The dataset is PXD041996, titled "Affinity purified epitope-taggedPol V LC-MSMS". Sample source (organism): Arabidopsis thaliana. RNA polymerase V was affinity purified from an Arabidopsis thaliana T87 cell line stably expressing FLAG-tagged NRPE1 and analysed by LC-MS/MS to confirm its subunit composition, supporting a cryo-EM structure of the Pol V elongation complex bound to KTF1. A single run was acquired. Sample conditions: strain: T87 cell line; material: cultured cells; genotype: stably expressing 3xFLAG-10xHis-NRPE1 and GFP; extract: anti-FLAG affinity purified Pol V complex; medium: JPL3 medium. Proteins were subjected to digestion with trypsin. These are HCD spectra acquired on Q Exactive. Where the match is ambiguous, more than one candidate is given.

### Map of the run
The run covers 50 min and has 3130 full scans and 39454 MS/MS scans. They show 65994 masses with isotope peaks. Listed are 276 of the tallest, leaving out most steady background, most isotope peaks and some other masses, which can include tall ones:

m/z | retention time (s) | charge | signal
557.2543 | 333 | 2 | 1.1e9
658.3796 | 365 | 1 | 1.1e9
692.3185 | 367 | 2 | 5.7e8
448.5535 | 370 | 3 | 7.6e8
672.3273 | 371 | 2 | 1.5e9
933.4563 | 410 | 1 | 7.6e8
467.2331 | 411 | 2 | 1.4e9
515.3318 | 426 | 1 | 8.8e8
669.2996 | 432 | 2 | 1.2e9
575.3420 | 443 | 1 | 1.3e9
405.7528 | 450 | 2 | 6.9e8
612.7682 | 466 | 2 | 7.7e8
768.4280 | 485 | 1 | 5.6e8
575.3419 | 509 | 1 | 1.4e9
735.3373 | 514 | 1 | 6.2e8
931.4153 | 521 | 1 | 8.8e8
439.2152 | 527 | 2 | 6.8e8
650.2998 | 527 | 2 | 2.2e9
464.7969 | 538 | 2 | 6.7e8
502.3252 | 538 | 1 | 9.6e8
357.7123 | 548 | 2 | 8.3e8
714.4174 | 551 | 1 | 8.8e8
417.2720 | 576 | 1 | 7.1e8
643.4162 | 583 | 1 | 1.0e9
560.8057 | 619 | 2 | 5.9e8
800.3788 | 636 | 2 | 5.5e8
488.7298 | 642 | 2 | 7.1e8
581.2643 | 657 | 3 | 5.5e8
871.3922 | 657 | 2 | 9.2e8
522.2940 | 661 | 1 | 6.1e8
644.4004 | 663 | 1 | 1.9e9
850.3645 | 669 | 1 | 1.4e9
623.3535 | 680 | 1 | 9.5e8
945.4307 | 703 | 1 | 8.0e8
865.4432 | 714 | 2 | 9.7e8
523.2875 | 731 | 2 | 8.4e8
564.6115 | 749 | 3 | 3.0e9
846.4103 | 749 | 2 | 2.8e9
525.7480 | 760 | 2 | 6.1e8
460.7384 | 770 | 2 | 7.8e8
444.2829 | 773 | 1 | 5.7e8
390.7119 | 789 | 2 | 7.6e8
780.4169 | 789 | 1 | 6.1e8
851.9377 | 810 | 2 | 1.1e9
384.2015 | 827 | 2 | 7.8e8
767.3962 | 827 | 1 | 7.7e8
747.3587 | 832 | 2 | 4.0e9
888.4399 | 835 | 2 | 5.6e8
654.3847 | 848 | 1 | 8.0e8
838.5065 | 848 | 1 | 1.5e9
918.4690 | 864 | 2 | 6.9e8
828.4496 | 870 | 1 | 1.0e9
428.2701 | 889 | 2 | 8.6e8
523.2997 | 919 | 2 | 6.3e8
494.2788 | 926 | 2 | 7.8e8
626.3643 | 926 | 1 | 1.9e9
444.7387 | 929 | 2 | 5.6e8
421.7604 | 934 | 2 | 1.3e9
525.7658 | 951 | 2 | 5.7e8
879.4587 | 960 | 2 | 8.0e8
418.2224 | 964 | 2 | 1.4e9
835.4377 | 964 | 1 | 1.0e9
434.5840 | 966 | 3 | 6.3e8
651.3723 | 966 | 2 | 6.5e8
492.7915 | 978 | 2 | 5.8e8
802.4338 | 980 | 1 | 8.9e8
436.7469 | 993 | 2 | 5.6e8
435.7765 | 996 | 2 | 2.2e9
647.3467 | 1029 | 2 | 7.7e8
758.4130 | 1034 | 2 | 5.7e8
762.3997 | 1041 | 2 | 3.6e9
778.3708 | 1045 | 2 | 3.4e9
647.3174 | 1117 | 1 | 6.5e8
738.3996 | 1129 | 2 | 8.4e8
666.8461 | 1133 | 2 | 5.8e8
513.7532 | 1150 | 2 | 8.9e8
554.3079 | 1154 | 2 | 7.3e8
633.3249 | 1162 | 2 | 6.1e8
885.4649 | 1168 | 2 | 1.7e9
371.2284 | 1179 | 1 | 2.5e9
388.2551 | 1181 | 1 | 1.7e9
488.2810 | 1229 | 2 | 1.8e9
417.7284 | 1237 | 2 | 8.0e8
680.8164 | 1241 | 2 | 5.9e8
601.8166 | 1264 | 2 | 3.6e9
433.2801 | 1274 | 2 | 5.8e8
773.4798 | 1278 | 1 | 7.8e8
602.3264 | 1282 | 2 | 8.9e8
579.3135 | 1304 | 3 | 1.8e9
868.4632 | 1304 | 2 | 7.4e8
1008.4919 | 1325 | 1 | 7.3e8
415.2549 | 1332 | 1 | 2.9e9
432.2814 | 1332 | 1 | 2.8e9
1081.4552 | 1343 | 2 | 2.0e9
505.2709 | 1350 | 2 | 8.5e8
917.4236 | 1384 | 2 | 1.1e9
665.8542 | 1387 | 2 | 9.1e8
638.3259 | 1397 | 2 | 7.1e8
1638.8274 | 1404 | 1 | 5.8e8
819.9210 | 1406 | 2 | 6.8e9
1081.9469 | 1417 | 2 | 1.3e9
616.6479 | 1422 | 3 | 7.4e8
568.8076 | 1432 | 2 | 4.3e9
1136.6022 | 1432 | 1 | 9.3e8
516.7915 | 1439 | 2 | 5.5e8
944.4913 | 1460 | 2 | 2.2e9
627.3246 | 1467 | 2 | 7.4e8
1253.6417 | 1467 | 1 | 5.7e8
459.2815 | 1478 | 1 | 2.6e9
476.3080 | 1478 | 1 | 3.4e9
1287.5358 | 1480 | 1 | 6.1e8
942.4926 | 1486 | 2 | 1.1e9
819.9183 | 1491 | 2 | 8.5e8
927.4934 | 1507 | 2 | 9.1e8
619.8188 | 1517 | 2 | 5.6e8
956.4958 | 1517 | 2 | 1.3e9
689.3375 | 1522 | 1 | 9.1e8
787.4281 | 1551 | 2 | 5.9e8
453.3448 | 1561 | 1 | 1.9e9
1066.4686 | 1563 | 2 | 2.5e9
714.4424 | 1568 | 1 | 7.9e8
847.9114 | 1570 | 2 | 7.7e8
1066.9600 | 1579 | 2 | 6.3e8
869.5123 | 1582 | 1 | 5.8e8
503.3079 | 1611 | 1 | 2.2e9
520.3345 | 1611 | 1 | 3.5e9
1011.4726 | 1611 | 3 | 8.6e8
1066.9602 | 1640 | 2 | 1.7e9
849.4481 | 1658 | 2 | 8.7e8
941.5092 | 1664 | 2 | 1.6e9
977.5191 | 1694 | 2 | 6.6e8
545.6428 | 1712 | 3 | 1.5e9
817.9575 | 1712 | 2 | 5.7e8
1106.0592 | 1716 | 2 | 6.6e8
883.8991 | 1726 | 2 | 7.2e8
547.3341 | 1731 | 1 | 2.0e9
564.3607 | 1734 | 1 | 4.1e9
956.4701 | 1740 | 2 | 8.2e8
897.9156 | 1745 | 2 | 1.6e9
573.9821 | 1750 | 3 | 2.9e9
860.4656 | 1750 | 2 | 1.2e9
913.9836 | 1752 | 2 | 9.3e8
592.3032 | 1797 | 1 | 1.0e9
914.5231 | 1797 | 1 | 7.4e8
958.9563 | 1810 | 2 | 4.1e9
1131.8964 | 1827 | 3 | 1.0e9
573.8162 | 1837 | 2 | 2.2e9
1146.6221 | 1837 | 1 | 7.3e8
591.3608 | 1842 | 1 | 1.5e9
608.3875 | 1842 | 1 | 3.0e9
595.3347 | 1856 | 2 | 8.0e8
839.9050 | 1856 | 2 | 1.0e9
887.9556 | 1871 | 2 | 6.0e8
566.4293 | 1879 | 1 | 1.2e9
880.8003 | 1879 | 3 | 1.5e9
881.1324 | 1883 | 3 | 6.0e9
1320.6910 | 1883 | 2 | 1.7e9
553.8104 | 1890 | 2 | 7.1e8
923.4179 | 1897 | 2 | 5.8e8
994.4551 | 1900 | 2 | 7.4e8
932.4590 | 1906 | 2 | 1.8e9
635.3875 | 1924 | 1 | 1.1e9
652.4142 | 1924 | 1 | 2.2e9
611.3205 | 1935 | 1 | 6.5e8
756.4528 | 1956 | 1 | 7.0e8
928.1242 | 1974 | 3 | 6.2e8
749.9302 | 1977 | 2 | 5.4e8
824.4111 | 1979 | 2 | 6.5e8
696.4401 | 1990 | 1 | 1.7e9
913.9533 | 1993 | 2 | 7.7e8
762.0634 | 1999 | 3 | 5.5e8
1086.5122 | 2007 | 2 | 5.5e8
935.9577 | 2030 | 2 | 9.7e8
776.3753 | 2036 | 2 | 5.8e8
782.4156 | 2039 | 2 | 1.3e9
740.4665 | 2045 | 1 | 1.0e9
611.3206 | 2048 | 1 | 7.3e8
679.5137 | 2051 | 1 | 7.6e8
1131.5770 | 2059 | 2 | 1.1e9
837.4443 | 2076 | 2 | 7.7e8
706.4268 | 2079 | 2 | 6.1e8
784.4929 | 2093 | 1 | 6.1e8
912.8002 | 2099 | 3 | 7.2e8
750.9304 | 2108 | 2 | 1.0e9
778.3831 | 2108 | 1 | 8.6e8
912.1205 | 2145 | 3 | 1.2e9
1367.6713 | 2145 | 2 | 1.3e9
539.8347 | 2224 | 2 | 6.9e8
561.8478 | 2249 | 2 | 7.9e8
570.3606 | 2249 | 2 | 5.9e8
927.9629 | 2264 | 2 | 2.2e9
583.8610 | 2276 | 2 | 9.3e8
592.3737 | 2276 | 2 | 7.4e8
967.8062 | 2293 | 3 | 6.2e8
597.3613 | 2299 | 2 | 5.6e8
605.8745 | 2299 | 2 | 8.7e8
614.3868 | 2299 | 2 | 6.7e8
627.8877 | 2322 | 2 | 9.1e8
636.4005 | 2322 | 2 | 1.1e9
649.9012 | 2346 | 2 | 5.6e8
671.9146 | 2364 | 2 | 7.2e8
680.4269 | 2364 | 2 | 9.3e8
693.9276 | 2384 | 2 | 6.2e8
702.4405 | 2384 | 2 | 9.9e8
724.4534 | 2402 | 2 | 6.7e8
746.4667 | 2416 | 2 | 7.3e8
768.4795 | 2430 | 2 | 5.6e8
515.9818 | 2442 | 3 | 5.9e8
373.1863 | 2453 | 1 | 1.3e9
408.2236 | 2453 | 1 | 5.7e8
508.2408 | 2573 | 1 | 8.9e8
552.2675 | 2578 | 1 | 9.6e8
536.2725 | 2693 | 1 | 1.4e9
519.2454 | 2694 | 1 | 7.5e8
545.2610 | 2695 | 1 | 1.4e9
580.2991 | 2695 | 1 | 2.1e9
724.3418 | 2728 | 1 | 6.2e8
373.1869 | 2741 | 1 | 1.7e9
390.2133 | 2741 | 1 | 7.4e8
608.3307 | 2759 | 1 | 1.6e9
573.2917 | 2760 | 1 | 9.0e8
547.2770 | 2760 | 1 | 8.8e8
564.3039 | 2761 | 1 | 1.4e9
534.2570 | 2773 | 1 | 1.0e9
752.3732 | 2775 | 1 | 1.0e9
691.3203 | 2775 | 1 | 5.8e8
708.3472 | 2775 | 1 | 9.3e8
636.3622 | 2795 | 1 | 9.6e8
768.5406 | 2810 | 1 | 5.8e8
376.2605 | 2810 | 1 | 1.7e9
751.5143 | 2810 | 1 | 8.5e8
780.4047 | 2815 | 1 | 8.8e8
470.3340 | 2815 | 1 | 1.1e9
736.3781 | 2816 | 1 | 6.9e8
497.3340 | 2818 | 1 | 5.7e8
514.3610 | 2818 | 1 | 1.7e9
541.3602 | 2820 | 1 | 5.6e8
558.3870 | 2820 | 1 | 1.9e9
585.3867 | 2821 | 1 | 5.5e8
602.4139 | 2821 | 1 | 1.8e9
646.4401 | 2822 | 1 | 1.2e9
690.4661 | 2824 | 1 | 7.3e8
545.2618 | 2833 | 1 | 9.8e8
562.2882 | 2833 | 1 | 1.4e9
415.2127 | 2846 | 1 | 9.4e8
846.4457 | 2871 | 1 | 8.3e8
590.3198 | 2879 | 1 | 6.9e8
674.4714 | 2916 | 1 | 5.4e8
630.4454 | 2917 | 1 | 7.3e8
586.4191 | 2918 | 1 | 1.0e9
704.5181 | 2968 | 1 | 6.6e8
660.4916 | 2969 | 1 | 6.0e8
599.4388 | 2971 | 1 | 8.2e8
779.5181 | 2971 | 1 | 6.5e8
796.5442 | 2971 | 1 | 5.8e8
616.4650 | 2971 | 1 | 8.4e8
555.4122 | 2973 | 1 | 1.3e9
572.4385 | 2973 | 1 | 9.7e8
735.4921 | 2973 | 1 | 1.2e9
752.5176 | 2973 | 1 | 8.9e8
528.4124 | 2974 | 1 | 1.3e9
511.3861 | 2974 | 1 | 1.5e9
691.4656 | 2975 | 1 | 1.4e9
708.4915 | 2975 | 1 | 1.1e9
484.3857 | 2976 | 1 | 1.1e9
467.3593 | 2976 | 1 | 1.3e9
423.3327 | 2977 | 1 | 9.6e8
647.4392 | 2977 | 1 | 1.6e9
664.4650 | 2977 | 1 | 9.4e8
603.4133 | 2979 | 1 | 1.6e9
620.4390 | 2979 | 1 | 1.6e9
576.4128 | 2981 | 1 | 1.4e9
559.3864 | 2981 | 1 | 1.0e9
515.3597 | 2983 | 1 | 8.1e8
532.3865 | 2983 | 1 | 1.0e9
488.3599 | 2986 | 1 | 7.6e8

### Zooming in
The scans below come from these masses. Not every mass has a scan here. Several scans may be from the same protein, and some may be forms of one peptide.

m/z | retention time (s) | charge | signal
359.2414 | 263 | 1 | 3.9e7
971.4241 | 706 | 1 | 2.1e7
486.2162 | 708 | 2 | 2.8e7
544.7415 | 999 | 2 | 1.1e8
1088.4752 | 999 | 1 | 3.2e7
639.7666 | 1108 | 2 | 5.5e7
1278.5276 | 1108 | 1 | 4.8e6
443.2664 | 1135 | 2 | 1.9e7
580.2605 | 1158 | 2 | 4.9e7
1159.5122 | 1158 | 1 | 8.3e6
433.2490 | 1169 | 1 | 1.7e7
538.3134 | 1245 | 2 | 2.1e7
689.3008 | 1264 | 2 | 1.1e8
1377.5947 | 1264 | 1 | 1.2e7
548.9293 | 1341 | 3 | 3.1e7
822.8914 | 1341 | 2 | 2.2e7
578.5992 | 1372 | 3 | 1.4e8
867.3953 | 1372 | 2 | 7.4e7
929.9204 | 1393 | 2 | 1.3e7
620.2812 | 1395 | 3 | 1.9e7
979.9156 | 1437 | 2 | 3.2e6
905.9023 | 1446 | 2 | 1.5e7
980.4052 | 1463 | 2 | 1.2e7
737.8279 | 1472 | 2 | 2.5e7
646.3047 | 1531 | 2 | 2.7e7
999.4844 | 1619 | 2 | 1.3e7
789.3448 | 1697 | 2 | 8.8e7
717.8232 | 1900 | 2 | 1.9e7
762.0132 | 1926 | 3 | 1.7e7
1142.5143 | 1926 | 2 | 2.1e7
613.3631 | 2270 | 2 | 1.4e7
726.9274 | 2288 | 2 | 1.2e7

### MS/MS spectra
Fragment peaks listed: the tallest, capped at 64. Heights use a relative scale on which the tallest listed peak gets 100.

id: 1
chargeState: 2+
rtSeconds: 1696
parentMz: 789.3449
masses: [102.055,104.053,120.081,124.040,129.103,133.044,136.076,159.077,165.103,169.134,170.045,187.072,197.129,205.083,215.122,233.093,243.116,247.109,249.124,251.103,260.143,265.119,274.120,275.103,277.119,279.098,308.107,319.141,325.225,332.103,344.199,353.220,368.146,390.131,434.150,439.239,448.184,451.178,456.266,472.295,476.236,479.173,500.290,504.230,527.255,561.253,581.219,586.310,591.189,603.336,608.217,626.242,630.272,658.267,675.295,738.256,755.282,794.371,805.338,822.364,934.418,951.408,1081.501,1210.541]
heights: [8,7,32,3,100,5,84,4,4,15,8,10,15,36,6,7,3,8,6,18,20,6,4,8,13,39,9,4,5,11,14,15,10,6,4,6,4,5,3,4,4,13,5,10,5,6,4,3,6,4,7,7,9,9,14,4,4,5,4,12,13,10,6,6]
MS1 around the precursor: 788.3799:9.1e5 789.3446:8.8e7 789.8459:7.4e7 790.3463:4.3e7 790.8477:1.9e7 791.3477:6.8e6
Labelled peaks:
  205.08 y2
  368.15 y3
  260.14 b2
  456.27 b4
  603.34 b5
  1081.50 b9
  1210.54 b10
  187.07 y2-H2O
  626.24 y5-H2O
  243.12 b2-NH3
  439.24 b4-NH3
  586.31 b5-NH3
  319.14 internal GNF
  325.23 internal KPV
  332.10 internal C[Carbamidomethyl]GN
  344.20 internal PVF
  448.18 internal GNFE
  472.30 internal KPVF
  479.17 internal FC[Carbamidomethyl]GN
  504.23 internal PVFC[Carbamidomethyl]
  561.25 internal PVFC[Carbamidomethyl]G
  675.30 internal PVFC[Carbamidomethyl]GN
  102.06 Imm-E
  104.05 Imm-M
  120.08 Imm-F
  133.04 Imm-C(cam)
  136.08 Imm-Y
Top hit: MKPVFC[Carbamidomethyl]GNFEYDA - near certain, 99%
Protein: Serine/arginine-rich splicing factor RS41 (RS41, P92966) (or a close relative)

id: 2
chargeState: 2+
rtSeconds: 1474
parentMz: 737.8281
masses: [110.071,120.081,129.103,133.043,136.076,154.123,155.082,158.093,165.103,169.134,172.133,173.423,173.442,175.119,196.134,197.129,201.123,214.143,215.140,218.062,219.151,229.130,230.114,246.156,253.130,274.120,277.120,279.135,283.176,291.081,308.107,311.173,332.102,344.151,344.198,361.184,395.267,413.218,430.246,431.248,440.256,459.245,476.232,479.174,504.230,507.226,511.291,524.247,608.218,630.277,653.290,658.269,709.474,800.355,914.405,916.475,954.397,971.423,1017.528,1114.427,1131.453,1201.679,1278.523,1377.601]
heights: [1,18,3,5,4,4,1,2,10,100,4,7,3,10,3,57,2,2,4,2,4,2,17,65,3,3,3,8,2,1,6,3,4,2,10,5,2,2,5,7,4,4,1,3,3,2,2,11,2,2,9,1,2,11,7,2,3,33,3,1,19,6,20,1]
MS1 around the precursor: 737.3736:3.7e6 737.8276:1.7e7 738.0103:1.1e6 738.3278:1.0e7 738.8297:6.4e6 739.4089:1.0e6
Labelled peaks:
  175.12 y1
  246.16 y2
  361.18 y3
  524.25 y4
  653.29 y5
  800.36 y6
  914.41 y7
  971.42 y8
  1131.45 y9
  1278.52 y10
  1377.60 y11
  197.13 b2
  344.20 b3
  504.23 b4
  158.09 y1-NH3
  229.13 y2-NH3
  507.23 y4-NH3
  954.40 y8-NH3
  1114.43 y9-NH3
  658.27 b6-NH3
  169.13 a2
  476.23 a4
  218.06 internal C[Carbamidomethyl]G
  277.12 internal FE
  308.11 internal FC[Carbamidomethyl]
  332.10 internal C[Carbamidomethyl]GN
  479.17 internal FC[Carbamidomethyl]GN
  120.08 Imm-F
  133.04 Imm-C(cam)
  136.08 Imm-Y
Top hit: PVFC[Carbamidomethyl]GNFEYDAR - near certain, 99%
Protein: Serine/arginine-rich splicing factor RS41 (RS41, P92966) (or a close relative)

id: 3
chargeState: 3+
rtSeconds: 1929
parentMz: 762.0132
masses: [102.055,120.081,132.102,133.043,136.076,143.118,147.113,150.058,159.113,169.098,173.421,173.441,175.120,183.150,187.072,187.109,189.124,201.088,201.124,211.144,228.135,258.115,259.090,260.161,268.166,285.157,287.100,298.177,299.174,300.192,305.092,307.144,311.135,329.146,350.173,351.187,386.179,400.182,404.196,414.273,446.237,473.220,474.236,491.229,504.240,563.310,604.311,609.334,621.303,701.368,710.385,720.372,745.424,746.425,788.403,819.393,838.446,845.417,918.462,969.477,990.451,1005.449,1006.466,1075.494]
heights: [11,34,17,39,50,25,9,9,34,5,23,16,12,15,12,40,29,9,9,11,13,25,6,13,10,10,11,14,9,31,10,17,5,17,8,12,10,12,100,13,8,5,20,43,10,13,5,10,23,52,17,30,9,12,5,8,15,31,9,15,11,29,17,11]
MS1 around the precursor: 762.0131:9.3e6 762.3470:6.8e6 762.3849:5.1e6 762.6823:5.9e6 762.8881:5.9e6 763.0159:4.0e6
Labelled peaks:
  147.11 y1
  307.14 y2
  404.20 y3
  491.23 y4
  604.31 y5
  701.37 y6
  351.19 y6^2
  788.40 y7
  845.42 y8
  1005.45 y9
  474.24 b5
  621.30 b6
  720.37 b7
  1006.47 b10
  473.22 y4-H2O
  446.24 a5
  287.10 internal GND
  298.18 internal SPL
  305.09 internal C[Carbamidomethyl]GS
  120.08 Imm-F
  133.04 Imm-C(cam)
Top hit: FPASAFVGNDC[Carbamidomethyl]LC[Carbamidomethyl]GSPLSPC[Carbamidomethyl]K - near certain, 99%
Protein: Leucine-rich repeat (LRR) family protein (At1g33590, A0A1P8AWX3)

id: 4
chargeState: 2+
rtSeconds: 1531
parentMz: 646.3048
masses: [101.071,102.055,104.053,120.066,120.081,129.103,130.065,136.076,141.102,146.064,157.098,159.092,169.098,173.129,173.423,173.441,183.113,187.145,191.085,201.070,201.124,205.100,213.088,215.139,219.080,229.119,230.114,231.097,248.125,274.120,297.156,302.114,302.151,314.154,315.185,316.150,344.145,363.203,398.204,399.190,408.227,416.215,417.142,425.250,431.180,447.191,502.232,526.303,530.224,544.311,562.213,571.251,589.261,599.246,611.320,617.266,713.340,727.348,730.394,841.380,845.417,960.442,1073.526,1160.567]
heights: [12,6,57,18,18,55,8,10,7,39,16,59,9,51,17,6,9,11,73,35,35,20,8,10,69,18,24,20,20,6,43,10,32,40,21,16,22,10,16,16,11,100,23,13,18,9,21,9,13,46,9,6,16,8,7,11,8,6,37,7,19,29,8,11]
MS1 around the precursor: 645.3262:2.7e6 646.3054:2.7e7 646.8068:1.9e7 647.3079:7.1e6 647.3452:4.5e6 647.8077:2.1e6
Labelled peaks:
  120.07 y1
  248.13 y2
  416.22 y4
  544.31 y5
  730.39 y6
  845.42 y7
  960.44 y8
  1073.53 y9
  1160.57 y10
  219.08 b2
  447.19 b4
  102.06 y1-H2O
  230.11 y2-H2O
  231.10 y2-NH3
  398.20 y4-H2O
  399.19 y4-NH3
  526.30 y5-H2O
  201.07 b2-H2O
  314.15 b3-H2O
  191.09 a2
  141.10 internal PA-CO
  169.10 internal PA
  173.13 internal SL-CO
  183.11 internal SL-H2O
  201.12 internal SL
  229.12 internal LD
  274.12 internal DW-CO
  297.16 internal PAQ
  302.11 internal DW
  315.19 internal WK
  316.15 internal SLD
  344.15 internal LDD
  417.14 internal DDW
  425.25 internal KPAQ
  431.18 internal SLDD
  530.22 internal LDDW
  101.07 Imm-Q
  104.05 Imm-M
  159.09 Imm-W
Top hit: MSLDDWKPAQT - near certain, 99%
Protein: Leucine-rich repeat (LRR) family protein (At1g33590, A0A1P8AWX3)

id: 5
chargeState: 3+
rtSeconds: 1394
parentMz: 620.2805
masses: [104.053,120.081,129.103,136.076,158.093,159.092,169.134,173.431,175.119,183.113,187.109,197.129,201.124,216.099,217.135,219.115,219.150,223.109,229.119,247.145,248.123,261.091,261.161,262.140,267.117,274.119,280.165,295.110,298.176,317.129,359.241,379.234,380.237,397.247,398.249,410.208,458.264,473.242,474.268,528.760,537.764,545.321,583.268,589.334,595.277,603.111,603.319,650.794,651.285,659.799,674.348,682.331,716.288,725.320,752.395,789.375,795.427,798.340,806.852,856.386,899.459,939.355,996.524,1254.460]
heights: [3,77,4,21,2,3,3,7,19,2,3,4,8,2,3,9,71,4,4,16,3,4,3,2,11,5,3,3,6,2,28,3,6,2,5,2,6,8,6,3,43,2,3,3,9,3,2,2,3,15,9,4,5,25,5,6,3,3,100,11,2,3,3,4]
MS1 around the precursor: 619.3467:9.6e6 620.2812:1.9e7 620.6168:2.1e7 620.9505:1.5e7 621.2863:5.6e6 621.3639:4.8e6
Labelled peaks:
  175.12 y1
  359.24 y3
  474.27 y4
  674.35 y6
  789.38 y7
  473.24 y8^2
  537.76 y9^2
  595.28 y10^2
  659.80 y11^2
  725.32 y12^2
  806.85 y13^2
  856.39 y14^2
  247.15 b2
  410.21 b3
  158.09 y1-NH3
  528.76 y9-H2O^2
  650.79 y11-H2O^2
  651.29 y11-NH3^2
  798.34 y13-NH3^2
  219.15 a2
  261.09 internal ME
  267.12 internal YM-CO
  295.11 internal YM
  104.05 Imm-M
  120.08 Imm-F
  136.08 Imm-Y
Top hit: FVYMEDERDAEDAIR - near certain, 99%
Protein: Serine/arginine-rich splicing factor RS41 (RS41, P92966) (or a close relative)

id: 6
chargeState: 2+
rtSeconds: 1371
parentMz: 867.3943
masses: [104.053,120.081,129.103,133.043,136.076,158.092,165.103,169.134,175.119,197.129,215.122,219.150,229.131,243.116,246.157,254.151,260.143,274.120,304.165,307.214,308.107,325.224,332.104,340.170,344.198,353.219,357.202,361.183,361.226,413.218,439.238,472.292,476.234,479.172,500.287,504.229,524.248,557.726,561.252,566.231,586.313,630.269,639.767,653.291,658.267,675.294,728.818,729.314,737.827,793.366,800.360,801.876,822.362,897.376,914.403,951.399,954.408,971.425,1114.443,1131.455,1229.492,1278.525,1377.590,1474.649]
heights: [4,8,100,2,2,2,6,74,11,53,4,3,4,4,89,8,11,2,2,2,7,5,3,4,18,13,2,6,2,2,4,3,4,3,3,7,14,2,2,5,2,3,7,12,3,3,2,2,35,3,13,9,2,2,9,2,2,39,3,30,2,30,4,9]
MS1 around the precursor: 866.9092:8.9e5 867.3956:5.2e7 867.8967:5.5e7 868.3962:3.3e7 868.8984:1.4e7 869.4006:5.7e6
Compared with scan 1, the neutral mass is about 156.10 Da heavier. Shared peaks include scan 1's b2. Moved by the same mass: that scan's y2 to 361.18 (y3 here), y3 to 524.25 (y4 here).
Labelled peaks:
  175.12 y1
  246.16 y2
  361.18 y3
  524.25 y4
  653.29 y5
  800.36 y6
  914.40 y7
  971.43 y8
  1131.46 y9
  566.23 y9^2
  1278.53 y10
  639.77 y10^2
  1377.59 y11
  1474.65 y12
  737.83 y12^2
  801.88 y13^2
  260.14 b2
  158.09 y1-NH3
  229.13 y2-NH3
  897.38 y7-NH3
  728.82 y12-H2O^2
  729.31 y12-NH3^2
  793.37 y13-NH3^2
  243.12 b2-NH3
  340.17 b3-NH3
  439.24 b4-NH3
  586.31 b5-NH3
  169.13 internal PV-CO
  197.13 internal PV
  308.11 internal FC[Carbamidomethyl]
  325.22 internal KPV
  332.10 internal C[Carbamidomethyl]GN
  344.20 internal PVF
  472.29 internal KPVF
  479.17 internal FC[Carbamidomethyl]GN
  504.23 internal PVFC[Carbamidomethyl]
  561.25 internal PVFC[Carbamidomethyl]G
  675.29 internal PVFC[Carbamidomethyl]GN
  104.05 Imm-M
  120.08 Imm-F
  133.04 Imm-C(cam)
  136.08 Imm-Y
Top hit: MKPVFC[Carbamidomethyl]GNFEYDAR - near certain, 99%
Protein: Serine/arginine-rich splicing factor RS41 (RS41, P92966) (or a close relative)

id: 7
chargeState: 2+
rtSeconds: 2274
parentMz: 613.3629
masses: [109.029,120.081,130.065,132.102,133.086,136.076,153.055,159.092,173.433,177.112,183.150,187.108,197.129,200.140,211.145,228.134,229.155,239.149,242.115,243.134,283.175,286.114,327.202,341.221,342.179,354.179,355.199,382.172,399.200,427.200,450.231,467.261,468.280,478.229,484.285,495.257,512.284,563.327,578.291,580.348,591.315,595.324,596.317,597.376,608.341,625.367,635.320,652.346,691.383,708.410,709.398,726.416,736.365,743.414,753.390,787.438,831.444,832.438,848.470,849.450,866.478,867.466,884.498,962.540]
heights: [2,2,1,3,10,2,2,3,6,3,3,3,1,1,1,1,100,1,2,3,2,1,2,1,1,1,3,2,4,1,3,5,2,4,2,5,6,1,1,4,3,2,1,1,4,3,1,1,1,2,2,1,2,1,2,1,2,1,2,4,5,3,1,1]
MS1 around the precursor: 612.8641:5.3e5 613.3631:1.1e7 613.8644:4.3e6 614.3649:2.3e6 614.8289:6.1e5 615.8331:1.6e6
Labelled peaks:
  132.10 y1
  229.16 y2
  399.20 b4
  512.28 b5
  625.37 b6
  726.42 b7
  211.15 y2-H2O
  382.17 b4-NH3
  495.26 b5-NH3
  608.34 b6-NH3
  708.41 b7-H2O
  866.48 b9-H2O
  867.47 b9-NH3
  484.29 a5
  597.38 a6
  200.14 internal NL-CO
  228.13 internal NL
  286.11 internal GNN
  341.22 internal NLL
  342.18 internal NNL
Top hit: LGNNLLTGTIPL - near certain, 99%
Protein: Leucine-rich repeat (LRR) family protein (At1g33590, A0A1P8AWX3)

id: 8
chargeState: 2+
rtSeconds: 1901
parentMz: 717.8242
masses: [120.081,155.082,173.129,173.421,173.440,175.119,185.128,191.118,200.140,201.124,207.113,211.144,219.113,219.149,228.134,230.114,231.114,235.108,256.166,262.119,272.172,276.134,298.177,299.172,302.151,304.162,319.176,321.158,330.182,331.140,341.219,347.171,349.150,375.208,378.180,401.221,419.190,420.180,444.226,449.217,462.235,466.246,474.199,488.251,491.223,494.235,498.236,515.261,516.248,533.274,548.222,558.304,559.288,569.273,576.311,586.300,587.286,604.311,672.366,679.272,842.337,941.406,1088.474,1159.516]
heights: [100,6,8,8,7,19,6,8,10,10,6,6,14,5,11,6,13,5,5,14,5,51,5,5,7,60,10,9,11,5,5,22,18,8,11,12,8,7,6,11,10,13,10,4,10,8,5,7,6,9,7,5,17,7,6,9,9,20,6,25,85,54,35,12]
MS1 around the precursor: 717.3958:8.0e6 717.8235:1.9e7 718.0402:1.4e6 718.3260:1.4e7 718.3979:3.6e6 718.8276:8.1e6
Labelled peaks:
  175.12 y1
  304.16 y2
  419.19 y3
  679.27 y5
  842.34 y6
  941.41 y7
  1088.47 y8
  1159.52 y9
  276.13 b3
  347.17 b4
  494.24 b5
  319.18 a4
  466.25 a5
  191.12 internal FA-CO
  219.11 internal FA
  120.08 Imm-F
Top hit: AGFAFVYMEDER - near certain, 99%
Protein: Serine/arginine-rich splicing factor RS41 (RS41, P92966) (or a close relative)

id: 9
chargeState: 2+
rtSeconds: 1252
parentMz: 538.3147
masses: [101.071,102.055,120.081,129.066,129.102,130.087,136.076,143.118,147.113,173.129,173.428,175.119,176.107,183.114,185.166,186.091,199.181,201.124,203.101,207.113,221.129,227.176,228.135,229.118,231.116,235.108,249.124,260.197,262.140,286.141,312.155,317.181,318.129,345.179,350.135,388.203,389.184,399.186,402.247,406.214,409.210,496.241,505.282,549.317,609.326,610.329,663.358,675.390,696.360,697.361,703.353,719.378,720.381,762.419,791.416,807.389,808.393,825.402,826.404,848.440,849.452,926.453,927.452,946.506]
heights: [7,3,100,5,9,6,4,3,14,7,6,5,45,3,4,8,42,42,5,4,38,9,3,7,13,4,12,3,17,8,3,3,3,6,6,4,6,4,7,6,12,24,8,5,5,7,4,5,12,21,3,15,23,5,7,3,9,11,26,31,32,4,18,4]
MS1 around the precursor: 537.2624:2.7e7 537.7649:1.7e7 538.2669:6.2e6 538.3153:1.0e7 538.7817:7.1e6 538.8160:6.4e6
Labelled peaks:
  147.11 y1
  406.21 y3
  505.28 y4
  675.39 y6
  762.42 y7
  849.45 y8
  227.18 b2
  129.10 y1-H2O
  130.09 y1-NH3
  388.20 y3-H2O
  389.18 y3-NH3
  199.18 a2
  101.07 Imm-Q
Top hit: LISSGIVQMK - near certain, 99%
Protein: Hsp70-Hsp90 organizing protein 2 (HOP2, Q5XEP2)

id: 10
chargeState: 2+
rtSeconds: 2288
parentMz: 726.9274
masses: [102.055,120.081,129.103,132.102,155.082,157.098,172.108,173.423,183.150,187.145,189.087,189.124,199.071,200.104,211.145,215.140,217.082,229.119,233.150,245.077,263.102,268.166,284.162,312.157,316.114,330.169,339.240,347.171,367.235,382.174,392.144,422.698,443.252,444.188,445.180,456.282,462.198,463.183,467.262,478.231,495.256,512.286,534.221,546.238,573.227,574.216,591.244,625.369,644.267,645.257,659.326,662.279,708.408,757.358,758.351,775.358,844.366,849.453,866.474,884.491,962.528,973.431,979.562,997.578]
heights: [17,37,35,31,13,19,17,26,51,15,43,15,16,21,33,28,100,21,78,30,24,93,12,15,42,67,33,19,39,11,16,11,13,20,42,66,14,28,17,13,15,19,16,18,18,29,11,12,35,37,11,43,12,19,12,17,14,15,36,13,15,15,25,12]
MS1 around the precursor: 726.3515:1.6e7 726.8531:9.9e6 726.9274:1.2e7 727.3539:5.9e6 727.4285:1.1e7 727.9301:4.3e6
Relative to scan 7, the neutral mass is about 227.13 Da heavier. The peaks in common include that scan's b5 and b6. Shifted by that mass: that scan's y2 to 456.28 (y5 here).
Labelled peaks:
  189.12 y2
  456.28 y5
  512.29 b5
  625.37 b6
  884.49 b9
  997.58 b10
  382.17 b4-NH3
  495.26 b5-NH3
  708.41 b7-H2O
  866.47 b9-H2O
  979.56 b10-H2O
Top hit: LGNNLLTGTIPLGVA - very likely, 90%
Protein: Leucine-rich repeat (LRR) family protein (At1g33590, A0A1P8AWX3)

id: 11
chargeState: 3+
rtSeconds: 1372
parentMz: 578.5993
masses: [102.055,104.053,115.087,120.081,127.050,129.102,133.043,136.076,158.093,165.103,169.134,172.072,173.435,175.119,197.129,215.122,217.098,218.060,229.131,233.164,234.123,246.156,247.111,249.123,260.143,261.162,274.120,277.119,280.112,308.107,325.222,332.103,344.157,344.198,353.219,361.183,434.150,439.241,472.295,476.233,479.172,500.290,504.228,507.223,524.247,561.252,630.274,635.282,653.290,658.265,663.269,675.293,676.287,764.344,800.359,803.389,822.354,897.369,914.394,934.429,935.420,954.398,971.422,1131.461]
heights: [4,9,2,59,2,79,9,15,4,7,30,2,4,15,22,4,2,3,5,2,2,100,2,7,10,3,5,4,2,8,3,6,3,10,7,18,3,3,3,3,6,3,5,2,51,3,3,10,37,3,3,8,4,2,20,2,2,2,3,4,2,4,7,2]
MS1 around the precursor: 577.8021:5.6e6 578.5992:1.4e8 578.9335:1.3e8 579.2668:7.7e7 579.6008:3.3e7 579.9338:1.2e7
Same neutral mass as scan 6, at another charge and at about the same time. Shared peaks include scan 6's y2, y3, y4, y5, y6, y7, y8 and y9.
Labelled peaks:
  175.12 y1
  246.16 y2
  361.18 y3
  524.25 y4
  653.29 y5
  800.36 y6
  914.39 y7
  971.42 y8
  1131.46 y9
  260.14 b2
  934.43 b8
  158.09 y1-NH3
  229.13 y2-NH3
  344.16 y3-NH3
  507.22 y4-NH3
  635.28 y5-H2O
  897.37 y7-NH3
  954.40 y8-NH3
  439.24 b4-NH3
  169.13 internal PV-CO
  172.07 internal GN
  197.13 internal PV
  218.06 internal C[Carbamidomethyl]G
  249.12 internal FE-CO
  277.12 internal FE
  280.11 internal FC[Carbamidomethyl]-CO
  308.11 internal FC[Carbamidomethyl]
  325.22 internal KPV
  332.10 internal C[Carbamidomethyl]GN
  344.20 internal PVF
  472.30 internal KPVF
  479.17 internal FC[Carbamidomethyl]GN
  504.23 internal PVFC[Carbamidomethyl]
  561.25 internal PVFC[Carbamidomethyl]G
  675.29 internal PVFC[Carbamidomethyl]GN
  102.06 Imm-E
  104.05 Imm-M
  120.08 Imm-F
  133.04 Imm-C(cam)
  136.08 Imm-Y
Top hit: MKPVFC[Carbamidomethyl]GNFEYDAR - near certain, 98%
Protein: Serine/arginine-rich splicing factor RS41 (RS41, P92966) (or a close relative)

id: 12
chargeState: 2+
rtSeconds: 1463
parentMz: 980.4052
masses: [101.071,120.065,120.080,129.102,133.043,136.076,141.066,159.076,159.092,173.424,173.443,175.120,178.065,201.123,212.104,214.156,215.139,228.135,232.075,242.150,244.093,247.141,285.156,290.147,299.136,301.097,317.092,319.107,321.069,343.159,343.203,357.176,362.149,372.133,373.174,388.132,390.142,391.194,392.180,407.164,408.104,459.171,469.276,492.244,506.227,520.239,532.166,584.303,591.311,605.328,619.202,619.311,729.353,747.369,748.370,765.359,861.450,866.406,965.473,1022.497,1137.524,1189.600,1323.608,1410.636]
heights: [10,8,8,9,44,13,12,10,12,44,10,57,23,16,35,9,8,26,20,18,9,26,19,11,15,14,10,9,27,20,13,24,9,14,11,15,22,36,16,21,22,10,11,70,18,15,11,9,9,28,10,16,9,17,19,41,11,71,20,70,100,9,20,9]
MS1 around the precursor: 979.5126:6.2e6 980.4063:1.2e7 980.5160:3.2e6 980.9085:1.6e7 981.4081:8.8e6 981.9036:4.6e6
Labelled peaks:
  175.12 y1
  290.15 y2
  391.19 y3
  492.24 y4
  605.33 y5
  765.36 y6
  866.41 y7
  965.47 y8
  1022.50 y9
  1137.52 y10
  1323.61 y11
  1410.64 y12
  159.08 b2
  390.14 b4
  141.07 b2-H2O
  212.10 b3-H2O
  372.13 b4-H2O
  532.17 b5-H2O
  619.20 b6-H2O
  362.15 a4
  201.12 internal VT
  215.14 internal LT
  232.08 internal AC[Carbamidomethyl]
  321.07 internal C[Carbamidomethyl]C[Carbamidomethyl]
  373.17 internal N[Deamidated]GVT
  408.10 internal C[Carbamidomethyl]C[Carbamidomethyl]S
  133.04 Imm-C(cam)
  159.09 Imm-W
Top hit: GTAC[Carbamidomethyl]C[Carbamidomethyl]SWN[Deamidated]GVTC[Carbamidomethyl]LTTDR - near certain, 99%
Protein: Leucine-rich repeat (LRR) family protein (At1g33590, A0A1P8AWX3)

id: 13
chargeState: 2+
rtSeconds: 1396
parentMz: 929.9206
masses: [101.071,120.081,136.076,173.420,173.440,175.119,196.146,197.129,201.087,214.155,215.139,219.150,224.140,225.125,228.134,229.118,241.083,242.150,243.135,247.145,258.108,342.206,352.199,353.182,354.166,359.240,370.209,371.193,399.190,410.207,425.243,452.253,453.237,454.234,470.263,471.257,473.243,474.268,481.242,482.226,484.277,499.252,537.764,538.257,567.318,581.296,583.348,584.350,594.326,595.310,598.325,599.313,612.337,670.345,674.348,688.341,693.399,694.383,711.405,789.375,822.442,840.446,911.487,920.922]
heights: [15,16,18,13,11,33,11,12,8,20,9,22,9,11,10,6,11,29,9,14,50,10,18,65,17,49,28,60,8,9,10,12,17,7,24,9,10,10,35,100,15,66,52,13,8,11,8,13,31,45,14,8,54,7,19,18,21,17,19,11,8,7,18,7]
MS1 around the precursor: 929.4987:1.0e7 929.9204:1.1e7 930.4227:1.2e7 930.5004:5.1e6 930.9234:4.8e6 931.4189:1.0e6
The same neutral mass as scan 5, at another charge and at about the same time. The peaks in common include that scan's b3, y1, y3, y4, y6, y7, y8^2 and y9^2.
Labelled peaks:
  175.12 y1
  359.24 y3
  474.27 y4
  674.35 y6
  789.38 y7
  473.24 y8^2
  537.76 y9^2
  247.15 b2
  410.21 b3
  219.15 a2
  920.92 prec-H2O^2
  120.08 Imm-F
  136.08 Imm-Y
Top hit: FVYMEDERDAEDAIR - near certain, 99%
Protein: Serine/arginine-rich splicing factor RS41 (RS41, P92966) (or a close relative)

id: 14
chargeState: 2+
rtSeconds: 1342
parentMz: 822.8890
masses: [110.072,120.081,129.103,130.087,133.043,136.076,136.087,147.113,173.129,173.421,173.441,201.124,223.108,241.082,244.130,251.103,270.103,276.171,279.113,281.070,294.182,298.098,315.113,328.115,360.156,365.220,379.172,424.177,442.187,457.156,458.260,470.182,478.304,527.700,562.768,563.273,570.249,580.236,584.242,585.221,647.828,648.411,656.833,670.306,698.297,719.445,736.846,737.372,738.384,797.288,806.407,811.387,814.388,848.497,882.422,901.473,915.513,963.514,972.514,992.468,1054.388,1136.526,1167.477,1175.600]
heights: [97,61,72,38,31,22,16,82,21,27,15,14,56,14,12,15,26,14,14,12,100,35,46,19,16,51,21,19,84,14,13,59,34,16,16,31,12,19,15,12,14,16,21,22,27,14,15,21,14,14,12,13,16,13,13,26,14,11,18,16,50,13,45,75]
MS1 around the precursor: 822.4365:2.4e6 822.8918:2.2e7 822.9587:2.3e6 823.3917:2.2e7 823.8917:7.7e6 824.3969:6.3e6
Labelled peaks:
  147.11 y1
  294.18 y2
  365.22 y3
  478.30 y4
  648.41 y6
  719.45 y7
  848.50 y8
  963.51 y9
  1175.60 y11
  656.83 y12^2
  736.85 y13^2
  470.18 b4
  797.29 b7
  1054.39 b10
  527.70 b10^2
  1167.48 b11
  584.24 b11^2
  129.10 y1-H2O
  130.09 y1-NH3
  276.17 y2-H2O
  647.83 y12-H2O^2
  315.11 b3-H2O
  442.19 a4
  270.10 internal C[Carbamidomethyl]H-CO
  298.10 internal C[Carbamidomethyl]H
  328.12 internal PDD
  457.16 internal PDDE
  585.22 internal PDDEAG
  110.07 Imm-H
  120.08 Imm-F
  133.04 Imm-C(cam)
Top hit: ATC[Carbamidomethyl]HPDDEAGLLAFK - near certain, 99%
Protein: Leucine-rich repeat (LRR) family protein (At1g33590, A0A1P8AWX3)

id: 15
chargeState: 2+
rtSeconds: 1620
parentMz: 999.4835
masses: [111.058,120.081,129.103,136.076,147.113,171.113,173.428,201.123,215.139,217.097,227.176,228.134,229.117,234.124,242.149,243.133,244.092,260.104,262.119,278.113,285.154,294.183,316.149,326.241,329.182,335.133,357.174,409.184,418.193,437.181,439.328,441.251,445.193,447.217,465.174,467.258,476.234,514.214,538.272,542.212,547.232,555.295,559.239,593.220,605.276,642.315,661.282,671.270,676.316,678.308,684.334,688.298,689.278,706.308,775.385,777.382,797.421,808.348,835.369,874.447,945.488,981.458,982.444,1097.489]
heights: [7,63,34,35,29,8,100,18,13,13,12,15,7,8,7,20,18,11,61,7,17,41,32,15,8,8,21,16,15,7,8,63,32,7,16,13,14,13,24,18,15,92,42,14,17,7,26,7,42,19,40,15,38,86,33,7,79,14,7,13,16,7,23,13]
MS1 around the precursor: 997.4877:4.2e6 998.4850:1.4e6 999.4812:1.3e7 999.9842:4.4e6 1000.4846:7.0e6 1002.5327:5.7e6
Labelled peaks:
  147.11 y1
  476.23 y4
  605.28 y5
  676.32 y6
  775.39 y7
  874.45 y8
  945.49 y9
  262.12 b2
  129.10 y1-H2O
  201.12 y2-NH3
  329.18 y3-H2O
  465.17 b4-NH3
  234.12 a2
  285.15 internal GLN
  335.13 internal NYG
  120.08 Imm-F
  136.08 Imm-Y
Top hit: FNYGLNTDQAVVAEEEAK - very likely, 90%
Protein: Glutathione S-transferase F3 (GSTF3, Q9SLM6)

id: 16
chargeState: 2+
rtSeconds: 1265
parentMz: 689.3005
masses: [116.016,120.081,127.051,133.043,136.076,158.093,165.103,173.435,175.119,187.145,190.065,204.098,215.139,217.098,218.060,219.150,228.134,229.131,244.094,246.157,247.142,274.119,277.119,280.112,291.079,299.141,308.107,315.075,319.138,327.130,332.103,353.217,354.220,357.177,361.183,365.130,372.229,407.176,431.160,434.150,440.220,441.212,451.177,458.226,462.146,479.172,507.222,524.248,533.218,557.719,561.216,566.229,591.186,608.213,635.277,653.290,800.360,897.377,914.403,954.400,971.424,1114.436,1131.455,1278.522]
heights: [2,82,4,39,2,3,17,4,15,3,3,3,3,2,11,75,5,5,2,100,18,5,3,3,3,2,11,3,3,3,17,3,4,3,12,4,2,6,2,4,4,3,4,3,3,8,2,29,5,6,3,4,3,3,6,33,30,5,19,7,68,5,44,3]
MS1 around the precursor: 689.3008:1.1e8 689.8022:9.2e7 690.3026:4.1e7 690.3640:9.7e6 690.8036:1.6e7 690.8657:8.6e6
Relative to scan 2, this peptide measures about 97.06 Da lighter. Shared peaks include that scan's y3, y4, y5, y6, y7, y8, y9 and y10. Shifted by that mass: that scan's b3 to 247.14 (b2 here), b4 to 407.18 (b3 here).
Labelled peaks:
  175.12 y1
  246.16 y2
  361.18 y3
  524.25 y4
  653.29 y5
  800.36 y6
  914.40 y7
  971.42 y8
  1131.46 y9
  566.23 y9^2
  1278.52 y10
  247.14 b2
  407.18 b3
  158.09 y1-NH3
  507.22 y4-NH3
  635.28 y5-H2O
  897.38 y7-NH3
  954.40 y8-NH3
  557.72 y9-NH3^2
  229.13 b2-H2O
  561.22 b5-NH3
  1114.44 b9-H2O
  219.15 a2
  190.07 internal C[Carbamidomethyl]G-CO
  218.06 internal C[Carbamidomethyl]G
  277.12 internal FE
  280.11 internal FC[Carbamidomethyl]-CO
  308.11 internal FC[Carbamidomethyl]
  319.14 internal GNF
  332.10 internal C[Carbamidomethyl]GN
  365.13 internal FC[Carbamidomethyl]G
  479.17 internal FC[Carbamidomethyl]GN
  120.08 Imm-F
  133.04 Imm-C(cam)
  136.08 Imm-Y
Top hit: VFC[Carbamidomethyl]GNFEYDAR - near certain, 99%
Protein: Serine/arginine-rich splicing factor RS41 (RS41, P92966) (or a close relative)

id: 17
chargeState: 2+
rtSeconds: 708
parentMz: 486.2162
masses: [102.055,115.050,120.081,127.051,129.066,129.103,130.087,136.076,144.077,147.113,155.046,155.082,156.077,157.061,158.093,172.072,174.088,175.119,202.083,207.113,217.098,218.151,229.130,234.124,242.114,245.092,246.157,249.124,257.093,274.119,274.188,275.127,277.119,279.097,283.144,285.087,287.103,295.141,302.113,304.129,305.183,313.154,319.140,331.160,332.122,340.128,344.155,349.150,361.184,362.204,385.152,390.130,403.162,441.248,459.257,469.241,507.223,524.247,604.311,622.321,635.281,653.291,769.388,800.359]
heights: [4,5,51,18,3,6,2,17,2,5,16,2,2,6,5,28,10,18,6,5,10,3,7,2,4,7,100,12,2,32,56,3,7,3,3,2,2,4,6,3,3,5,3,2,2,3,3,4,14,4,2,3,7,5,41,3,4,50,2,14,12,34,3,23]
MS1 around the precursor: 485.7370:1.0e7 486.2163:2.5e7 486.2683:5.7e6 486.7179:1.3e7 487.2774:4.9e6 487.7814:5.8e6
Relative to scan 16, the neutral mass is about 406.17 Da lighter. Recurring here: that scan's y1, y2, y3, y4, y5 and y6.
Labelled peaks:
  175.12 y1
  246.16 y2
  361.18 y3
  524.25 y4
  653.29 y5
  800.36 y6
  172.07 b2
  319.14 b3
  158.09 y1-NH3
  229.13 y2-NH3
  344.16 y3-NH3
  507.22 y4-NH3
  635.28 y5-H2O
  155.05 b2-NH3
  302.11 b3-NH3
  144.08 a2
  249.12 internal FE-CO
  277.12 internal FE
  279.10 internal YD
  102.06 Imm-E
  120.08 Imm-F
  136.08 Imm-Y
Top hit: GNFEYDAR - near certain, 99%
Protein: Serine/arginine-rich splicing factor RS41 (RS41, P92966) (or a close relative)

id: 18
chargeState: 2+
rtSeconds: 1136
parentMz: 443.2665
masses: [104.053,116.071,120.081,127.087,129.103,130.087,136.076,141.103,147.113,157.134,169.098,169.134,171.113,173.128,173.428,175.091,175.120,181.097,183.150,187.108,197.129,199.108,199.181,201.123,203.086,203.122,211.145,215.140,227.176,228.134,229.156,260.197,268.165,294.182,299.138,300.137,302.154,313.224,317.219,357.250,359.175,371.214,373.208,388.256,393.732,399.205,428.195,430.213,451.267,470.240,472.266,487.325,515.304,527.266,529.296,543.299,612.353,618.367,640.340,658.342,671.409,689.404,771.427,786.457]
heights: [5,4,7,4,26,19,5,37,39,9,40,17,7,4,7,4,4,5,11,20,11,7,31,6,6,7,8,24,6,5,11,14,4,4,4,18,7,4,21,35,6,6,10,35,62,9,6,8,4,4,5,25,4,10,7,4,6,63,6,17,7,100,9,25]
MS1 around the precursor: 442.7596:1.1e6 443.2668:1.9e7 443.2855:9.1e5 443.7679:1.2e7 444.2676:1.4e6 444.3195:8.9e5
Labelled peaks:
  147.11 y1
  260.20 y2
  317.22 y3
  388.26 y4
  487.33 y5
  618.37 y6
  689.40 y7
  786.46 y8
  393.73 y8^2
  197.13 b2
  268.17 b3
  399.21 b4
  129.10 y1-H2O
  130.09 y1-NH3
  169.13 a2
  371.21 a4
  141.10 internal PA-CO
  169.10 internal PA
  171.11 internal VA
  175.09 internal AM-CO
  203.09 internal AM
  228.13 internal VAG
  300.14 internal PAM
  302.15 internal AMV
  359.18 internal MVAG
  527.27 internal PAMVAG
  104.05 Imm-M
Top hit: VPAMVAGLK - near certain, 99%
Protein: Leucine-rich repeat (LRR) family protein (At1g33590, A0A1P8AWX3)

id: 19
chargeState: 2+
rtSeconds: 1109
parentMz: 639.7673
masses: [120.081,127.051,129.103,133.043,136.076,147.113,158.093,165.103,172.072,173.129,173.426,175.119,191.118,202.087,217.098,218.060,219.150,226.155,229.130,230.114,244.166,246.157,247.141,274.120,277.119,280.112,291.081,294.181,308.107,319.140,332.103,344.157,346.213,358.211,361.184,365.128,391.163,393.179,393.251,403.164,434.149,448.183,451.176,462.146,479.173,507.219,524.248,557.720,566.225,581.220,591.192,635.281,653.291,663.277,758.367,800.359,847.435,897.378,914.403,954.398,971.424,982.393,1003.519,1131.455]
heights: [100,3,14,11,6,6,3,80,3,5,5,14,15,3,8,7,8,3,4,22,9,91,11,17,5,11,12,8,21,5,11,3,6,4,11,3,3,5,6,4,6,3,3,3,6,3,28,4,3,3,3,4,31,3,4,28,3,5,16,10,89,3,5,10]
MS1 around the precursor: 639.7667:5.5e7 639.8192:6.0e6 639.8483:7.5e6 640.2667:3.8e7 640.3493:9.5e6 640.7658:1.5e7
Relative to scan 16, the neutral mass is about 99.07 Da lighter. The peaks in common include that scan's y2, y3, y4, y5, y6, y7, y8 and y9. Moved by the same mass: that scan's b3 to 308.11 (b2 here).
Labelled peaks:
  175.12 y1
  246.16 y2
  361.18 y3
  524.25 y4
  653.29 y5
  800.36 y6
  914.40 y7
  971.42 y8
  1131.46 y9
  308.11 b2
  365.13 b3
  479.17 b4
  158.09 y1-NH3
  229.13 y2-NH3
  344.16 y3-NH3
  507.22 y4-NH3
  635.28 y5-H2O
  897.38 y7-NH3
  954.40 y8-NH3
  557.72 y9-NH3^2
  462.15 b4-NH3
  280.11 a2
  451.18 a4
  172.07 internal GN
  218.06 internal C[Carbamidomethyl]G
  277.12 internal FE
  319.14 internal GNF
  332.10 internal C[Carbamidomethyl]GN
  391.16 internal NFE
  448.18 internal GNFE
  120.08 Imm-F
  133.04 Imm-C(cam)
  136.08 Imm-Y
Top hit: FC[Carbamidomethyl]GNFEYDAR - near certain, 99%
Protein: Serine/arginine-rich splicing factor RS41 (RS41, P92966) (or a close relative)

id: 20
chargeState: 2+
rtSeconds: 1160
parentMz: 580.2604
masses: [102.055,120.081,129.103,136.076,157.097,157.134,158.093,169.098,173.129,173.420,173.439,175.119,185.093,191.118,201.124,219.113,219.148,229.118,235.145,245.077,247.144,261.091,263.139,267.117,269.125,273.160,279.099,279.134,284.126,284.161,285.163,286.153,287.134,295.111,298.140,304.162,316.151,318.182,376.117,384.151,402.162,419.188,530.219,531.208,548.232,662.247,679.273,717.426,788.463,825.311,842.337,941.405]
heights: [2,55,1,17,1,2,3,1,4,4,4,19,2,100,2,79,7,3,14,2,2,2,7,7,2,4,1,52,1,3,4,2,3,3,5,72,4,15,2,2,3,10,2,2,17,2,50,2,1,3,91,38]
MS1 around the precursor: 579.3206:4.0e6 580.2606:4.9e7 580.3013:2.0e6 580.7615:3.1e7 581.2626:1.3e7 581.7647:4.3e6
Against scan 8, the neutral mass is about 275.13 Da lighter. The peaks in common include that scan's y1, y2, y3, y5, y6 and y7. Moved by the same mass: that scan's b5 to 219.11 (b2 here).
Labelled peaks:
  175.12 y1
  304.16 y2
  419.19 y3
  548.23 y4
  679.27 y5
  842.34 y6
  941.41 y7
  219.11 b2
  318.18 b3
  158.09 y1-NH3
  286.15 y2-H2O
  287.13 y2-NH3
  402.16 y3-NH3
  530.22 y4-H2O
  531.21 y4-NH3
  662.25 y5-NH3
  825.31 y6-NH3
  191.12 a2
  219.15 internal FV-CO
  235.15 internal VY-CO
  245.08 internal ED
  247.14 internal FV
  261.09 internal ME
  263.14 internal VY
  267.12 internal YM-CO
  295.11 internal YM
  376.12 internal MED
  102.06 Imm-E
  120.08 Imm-F
  136.08 Imm-Y
Top hit: AFVYMEDER - near certain, 99%
Protein: Serine/arginine-rich splicing factor RS41 (RS41, P92966) (or a close relative)

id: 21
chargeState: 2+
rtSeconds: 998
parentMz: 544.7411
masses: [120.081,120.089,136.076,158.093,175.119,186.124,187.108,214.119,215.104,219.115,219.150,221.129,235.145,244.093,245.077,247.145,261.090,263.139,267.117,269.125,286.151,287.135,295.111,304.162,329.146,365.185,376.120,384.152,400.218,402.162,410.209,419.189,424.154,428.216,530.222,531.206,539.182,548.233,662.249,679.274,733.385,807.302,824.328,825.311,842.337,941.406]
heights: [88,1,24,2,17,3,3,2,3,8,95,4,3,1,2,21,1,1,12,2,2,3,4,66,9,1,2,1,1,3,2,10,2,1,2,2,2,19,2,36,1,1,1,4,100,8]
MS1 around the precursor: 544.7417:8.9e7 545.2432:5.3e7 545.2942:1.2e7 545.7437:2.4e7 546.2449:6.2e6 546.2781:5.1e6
Compared with scan 20, this peptide measures about 71.04 Da lighter. Shared peaks include scan 20's y1, y2, y3, y4, y5, y6 and y7. Shifted by that mass: scan 20's b3 to 247.15 (b2 here).
Labelled peaks:
  175.12 y1
  304.16 y2
  419.19 y3
  548.23 y4
  679.27 y5
  842.34 y6
  941.41 y7
  247.15 b2
  410.21 b3
  158.09 y1-NH3
  286.15 y2-H2O
  287.14 y2-NH3
  402.16 y3-NH3
  530.22 y4-H2O
  531.21 y4-NH3
  662.25 y5-NH3
  824.33 y6-H2O
  825.31 y6-NH3
  219.15 a2
  235.15 internal VY-CO
  245.08 internal ED
  261.09 internal ME
  263.14 internal VY
  267.12 internal YM-CO
  295.11 internal YM
  376.12 internal MED
  424.15 internal YME
  539.18 internal YMED
  120.08 Imm-F
  136.08 Imm-Y
Top hit: FVYMEDER - near certain, 99%
Protein: Serine/arginine-rich splicing factor RS41 (RS41, P92966) (or a close relative)

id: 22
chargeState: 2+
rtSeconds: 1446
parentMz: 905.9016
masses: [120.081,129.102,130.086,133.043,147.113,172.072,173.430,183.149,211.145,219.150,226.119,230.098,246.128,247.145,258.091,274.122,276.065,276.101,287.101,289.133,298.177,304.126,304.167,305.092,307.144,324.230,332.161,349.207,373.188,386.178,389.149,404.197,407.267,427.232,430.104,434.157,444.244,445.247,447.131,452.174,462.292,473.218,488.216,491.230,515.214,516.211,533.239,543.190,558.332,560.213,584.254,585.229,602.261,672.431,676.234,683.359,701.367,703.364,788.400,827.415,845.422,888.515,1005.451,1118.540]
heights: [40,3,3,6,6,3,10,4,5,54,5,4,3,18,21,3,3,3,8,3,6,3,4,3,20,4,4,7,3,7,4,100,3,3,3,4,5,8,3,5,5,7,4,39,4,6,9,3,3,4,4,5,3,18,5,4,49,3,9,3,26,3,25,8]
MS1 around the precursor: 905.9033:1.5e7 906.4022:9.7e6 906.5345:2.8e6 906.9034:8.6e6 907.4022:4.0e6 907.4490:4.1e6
Against scan 3, the neutral mass is about 473.23 Da lighter. Recurring here: scan 3's y1, y2, y3, y4, y6, y7, y8 and y9. Moved by the same mass: scan 3's b7 to 247.15 (b2 here), b10 to 533.24 (b5 here).
Labelled peaks:
  147.11 y1
  307.14 y2
  404.20 y3
  491.23 y4
  701.37 y6
  788.40 y7
  845.42 y8
  1005.45 y9
  1118.54 y10
  247.15 b2
  304.17 b3
  533.24 b5
  129.10 y1-H2O
  130.09 y1-NH3
  289.13 y2-H2O
  473.22 y4-H2O
  683.36 y6-H2O
  827.42 y8-H2O
  516.21 b5-NH3
  219.15 a2
  172.07 internal GN
  183.15 internal PL-CO
  211.15 internal PL
  230.10 internal PC[Carbamidomethyl]-CO
  246.13 internal C[Carbamidomethyl]L-CO
  258.09 internal PC[Carbamidomethyl]
  274.12 internal C[Carbamidomethyl]L
  276.07 internal DC[Carbamidomethyl]
  287.10 internal GND
  298.18 internal SPL
  305.09 internal C[Carbamidomethyl]GS
  389.15 internal DC[Carbamidomethyl]L
  434.16 internal C[Carbamidomethyl]LC[Carbamidomethyl]
  447.13 internal GNDC[Carbamidomethyl]
  120.08 Imm-F
  133.04 Imm-C(cam)
Top hit: FVGNDC[Carbamidomethyl]LC[Carbamidomethyl]GSPLSPC[Carbamidomethyl]K - near certain, 99%
Protein: Leucine-rich repeat (LRR) family protein (At1g33590, A0A1P8AWX3)

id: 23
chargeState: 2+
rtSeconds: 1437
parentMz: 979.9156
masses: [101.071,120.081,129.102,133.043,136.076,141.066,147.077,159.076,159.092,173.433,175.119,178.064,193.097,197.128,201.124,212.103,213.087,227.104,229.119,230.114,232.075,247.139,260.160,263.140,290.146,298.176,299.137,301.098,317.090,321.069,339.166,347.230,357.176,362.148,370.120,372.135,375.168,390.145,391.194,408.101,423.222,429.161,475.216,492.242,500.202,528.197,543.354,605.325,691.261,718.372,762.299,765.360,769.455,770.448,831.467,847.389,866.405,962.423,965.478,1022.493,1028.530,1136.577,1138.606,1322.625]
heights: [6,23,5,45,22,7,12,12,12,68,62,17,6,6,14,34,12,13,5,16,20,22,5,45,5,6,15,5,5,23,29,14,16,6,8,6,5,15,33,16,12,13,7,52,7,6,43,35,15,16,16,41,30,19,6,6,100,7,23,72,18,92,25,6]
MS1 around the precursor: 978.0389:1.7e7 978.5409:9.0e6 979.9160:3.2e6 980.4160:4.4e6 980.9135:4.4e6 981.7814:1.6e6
Against scan 12, the neutral mass is about 0.98 Da lighter. The peaks in common include scan 12's y2, y3, y4, y5, y6, y7, y8 and y9. Shifted by that mass: that scan's y11 to 1322.63.
Labelled peaks:
  175.12 y1
  290.15 y2
  391.19 y3
  492.24 y4
  605.33 y5
  765.36 y6
  866.41 y7
  965.48 y8
  1022.49 y9
  1322.63 y11
  159.08 b2
  230.11 b3
  390.15 b4
  475.22 y4-NH3
  141.07 b2-H2O
  212.10 b3-H2O
  372.14 b4-H2O
  362.15 a4
  375.17 internal TC[Carbamidomethyl]L
  408.10 internal C[Carbamidomethyl]C[Carbamidomethyl]S
  133.04 Imm-C(cam)
  159.09 Imm-W
Top hit: GTAC[Carbamidomethyl]C[Carbamidomethyl]SWNGVTC[Carbamidomethyl]LTTDR - near certain, 99%
Protein: Leucine-rich repeat (LRR) family protein (At1g33590, A0A1P8AWX3)

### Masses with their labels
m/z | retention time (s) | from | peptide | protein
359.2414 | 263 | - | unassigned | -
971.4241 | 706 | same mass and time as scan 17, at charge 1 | GNFEYDAR | RS41 (or a close relative)
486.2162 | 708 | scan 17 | GNFEYDAR | RS41 (or a close relative)
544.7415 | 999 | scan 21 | FVYMEDER | RS41 (or a close relative)
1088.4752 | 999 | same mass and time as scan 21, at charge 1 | FVYMEDER | RS41 (or a close relative)
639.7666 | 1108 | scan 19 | FC[Carbamidomethyl]GNFEYDAR | RS41 (or a close relative)
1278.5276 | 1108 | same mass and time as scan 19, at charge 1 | FC[Carbamidomethyl]GNFEYDAR | RS41 (or a close relative)
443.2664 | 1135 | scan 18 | VPAMVAGLK | Leucine-rich repeat (LRR) family protein (A0A1P8AWX3)
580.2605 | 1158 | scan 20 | AFVYMEDER | RS41 (or a close relative)
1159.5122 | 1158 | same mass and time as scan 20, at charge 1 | AFVYMEDER | RS41 (or a close relative)
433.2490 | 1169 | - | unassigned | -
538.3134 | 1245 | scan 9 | LISSGIVQMK | HOP2
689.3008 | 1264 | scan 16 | VFC[Carbamidomethyl]GNFEYDAR | RS41 (or a close relative)
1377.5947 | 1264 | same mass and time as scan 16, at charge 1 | VFC[Carbamidomethyl]GNFEYDAR | RS41 (or a close relative)
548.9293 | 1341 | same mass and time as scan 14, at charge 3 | ATC[Carbamidomethyl]HPDDEAGLLAFK | Leucine-rich repeat (LRR) family protein (A0A1P8AWX3)
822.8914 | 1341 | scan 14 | ATC[Carbamidomethyl]HPDDEAGLLAFK | Leucine-rich repeat (LRR) family protein (A0A1P8AWX3)
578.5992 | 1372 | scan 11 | MKPVFC[Carbamidomethyl]GNFEYDAR | RS41 (or a close relative)
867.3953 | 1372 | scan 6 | MKPVFC[Carbamidomethyl]GNFEYDAR | RS41 (or a close relative)
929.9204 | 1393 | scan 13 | FVYMEDERDAEDAIR | RS41 (or a close relative)
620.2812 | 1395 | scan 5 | FVYMEDERDAEDAIR | RS41 (or a close relative)
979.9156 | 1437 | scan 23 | GTAC[Carbamidomethyl]C[Carbamidomethyl]SWNGVTC[Carbamidomethyl]LTTDR | Leucine-rich repeat (LRR) family protein (A0A1P8AWX3)
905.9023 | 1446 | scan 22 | FVGNDC[Carbamidomethyl]LC[Carbamidomethyl]GSPLSPC[Carbamidomethyl]K | Leucine-rich repeat (LRR) family protein (A0A1P8AWX3)
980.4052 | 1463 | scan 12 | GTAC[Carbamidomethyl]C[Carbamidomethyl]SWN[Deamidated]GVTC[Carbamidomethyl]LTTDR | Leucine-rich repeat (LRR) family protein (A0A1P8AWX3)
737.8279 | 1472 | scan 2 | PVFC[Carbamidomethyl]GNFEYDAR | RS41 (or a close relative)
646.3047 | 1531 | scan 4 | MSLDDWKPAQT | Leucine-rich repeat (LRR) family protein (A0A1P8AWX3)
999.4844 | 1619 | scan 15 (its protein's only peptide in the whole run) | FNYGLNTDQAVVAEEEAK | GSTF3 (rests on one peptide)
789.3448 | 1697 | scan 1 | MKPVFC[Carbamidomethyl]GNFEYDA | RS41 (or a close relative)
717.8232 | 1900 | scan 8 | AGFAFVYMEDER | RS41 (or a close relative)
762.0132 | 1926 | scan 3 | FPASAFVGNDC[Carbamidomethyl]LC[Carbamidomethyl]GSPLSPC[Carbamidomethyl]K | Leucine-rich repeat (LRR) family protein (A0A1P8AWX3)
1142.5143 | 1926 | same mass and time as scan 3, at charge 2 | FPASAFVGNDC[Carbamidomethyl]LC[Carbamidomethyl]GSPLSPC[Carbamidomethyl]K | Leucine-rich repeat (LRR) family protein (A0A1P8AWX3)
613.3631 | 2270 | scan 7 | LGNNLLTGTIPL | Leucine-rich repeat (LRR) family protein (A0A1P8AWX3)
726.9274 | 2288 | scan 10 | LGNNLLTGTIPLGVA | Leucine-rich repeat (LRR) family protein (A0A1P8AWX3)

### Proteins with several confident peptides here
- Scans 1, 2, 5, 6, 8, 11, 13, 16, 17, 19, 20 and 21: 10 peptides of Serine/arginine-rich splicing factor RS41 (RS41, P92966). These scans cover residues 1-14 and 35-53 of its 356 residues. Each could also come from a close relative.
- Scans 3, 4, 7, 10, 12, 14, 18, 22 and 23: 8 peptides of Leucine-rich repeat (LRR) family protein (At1g33590, A0A1P8AWX3). These scans cover residues 62-76, 93-109, 218-232, 393-403, 467-475 and 493-513 of its 514 residues.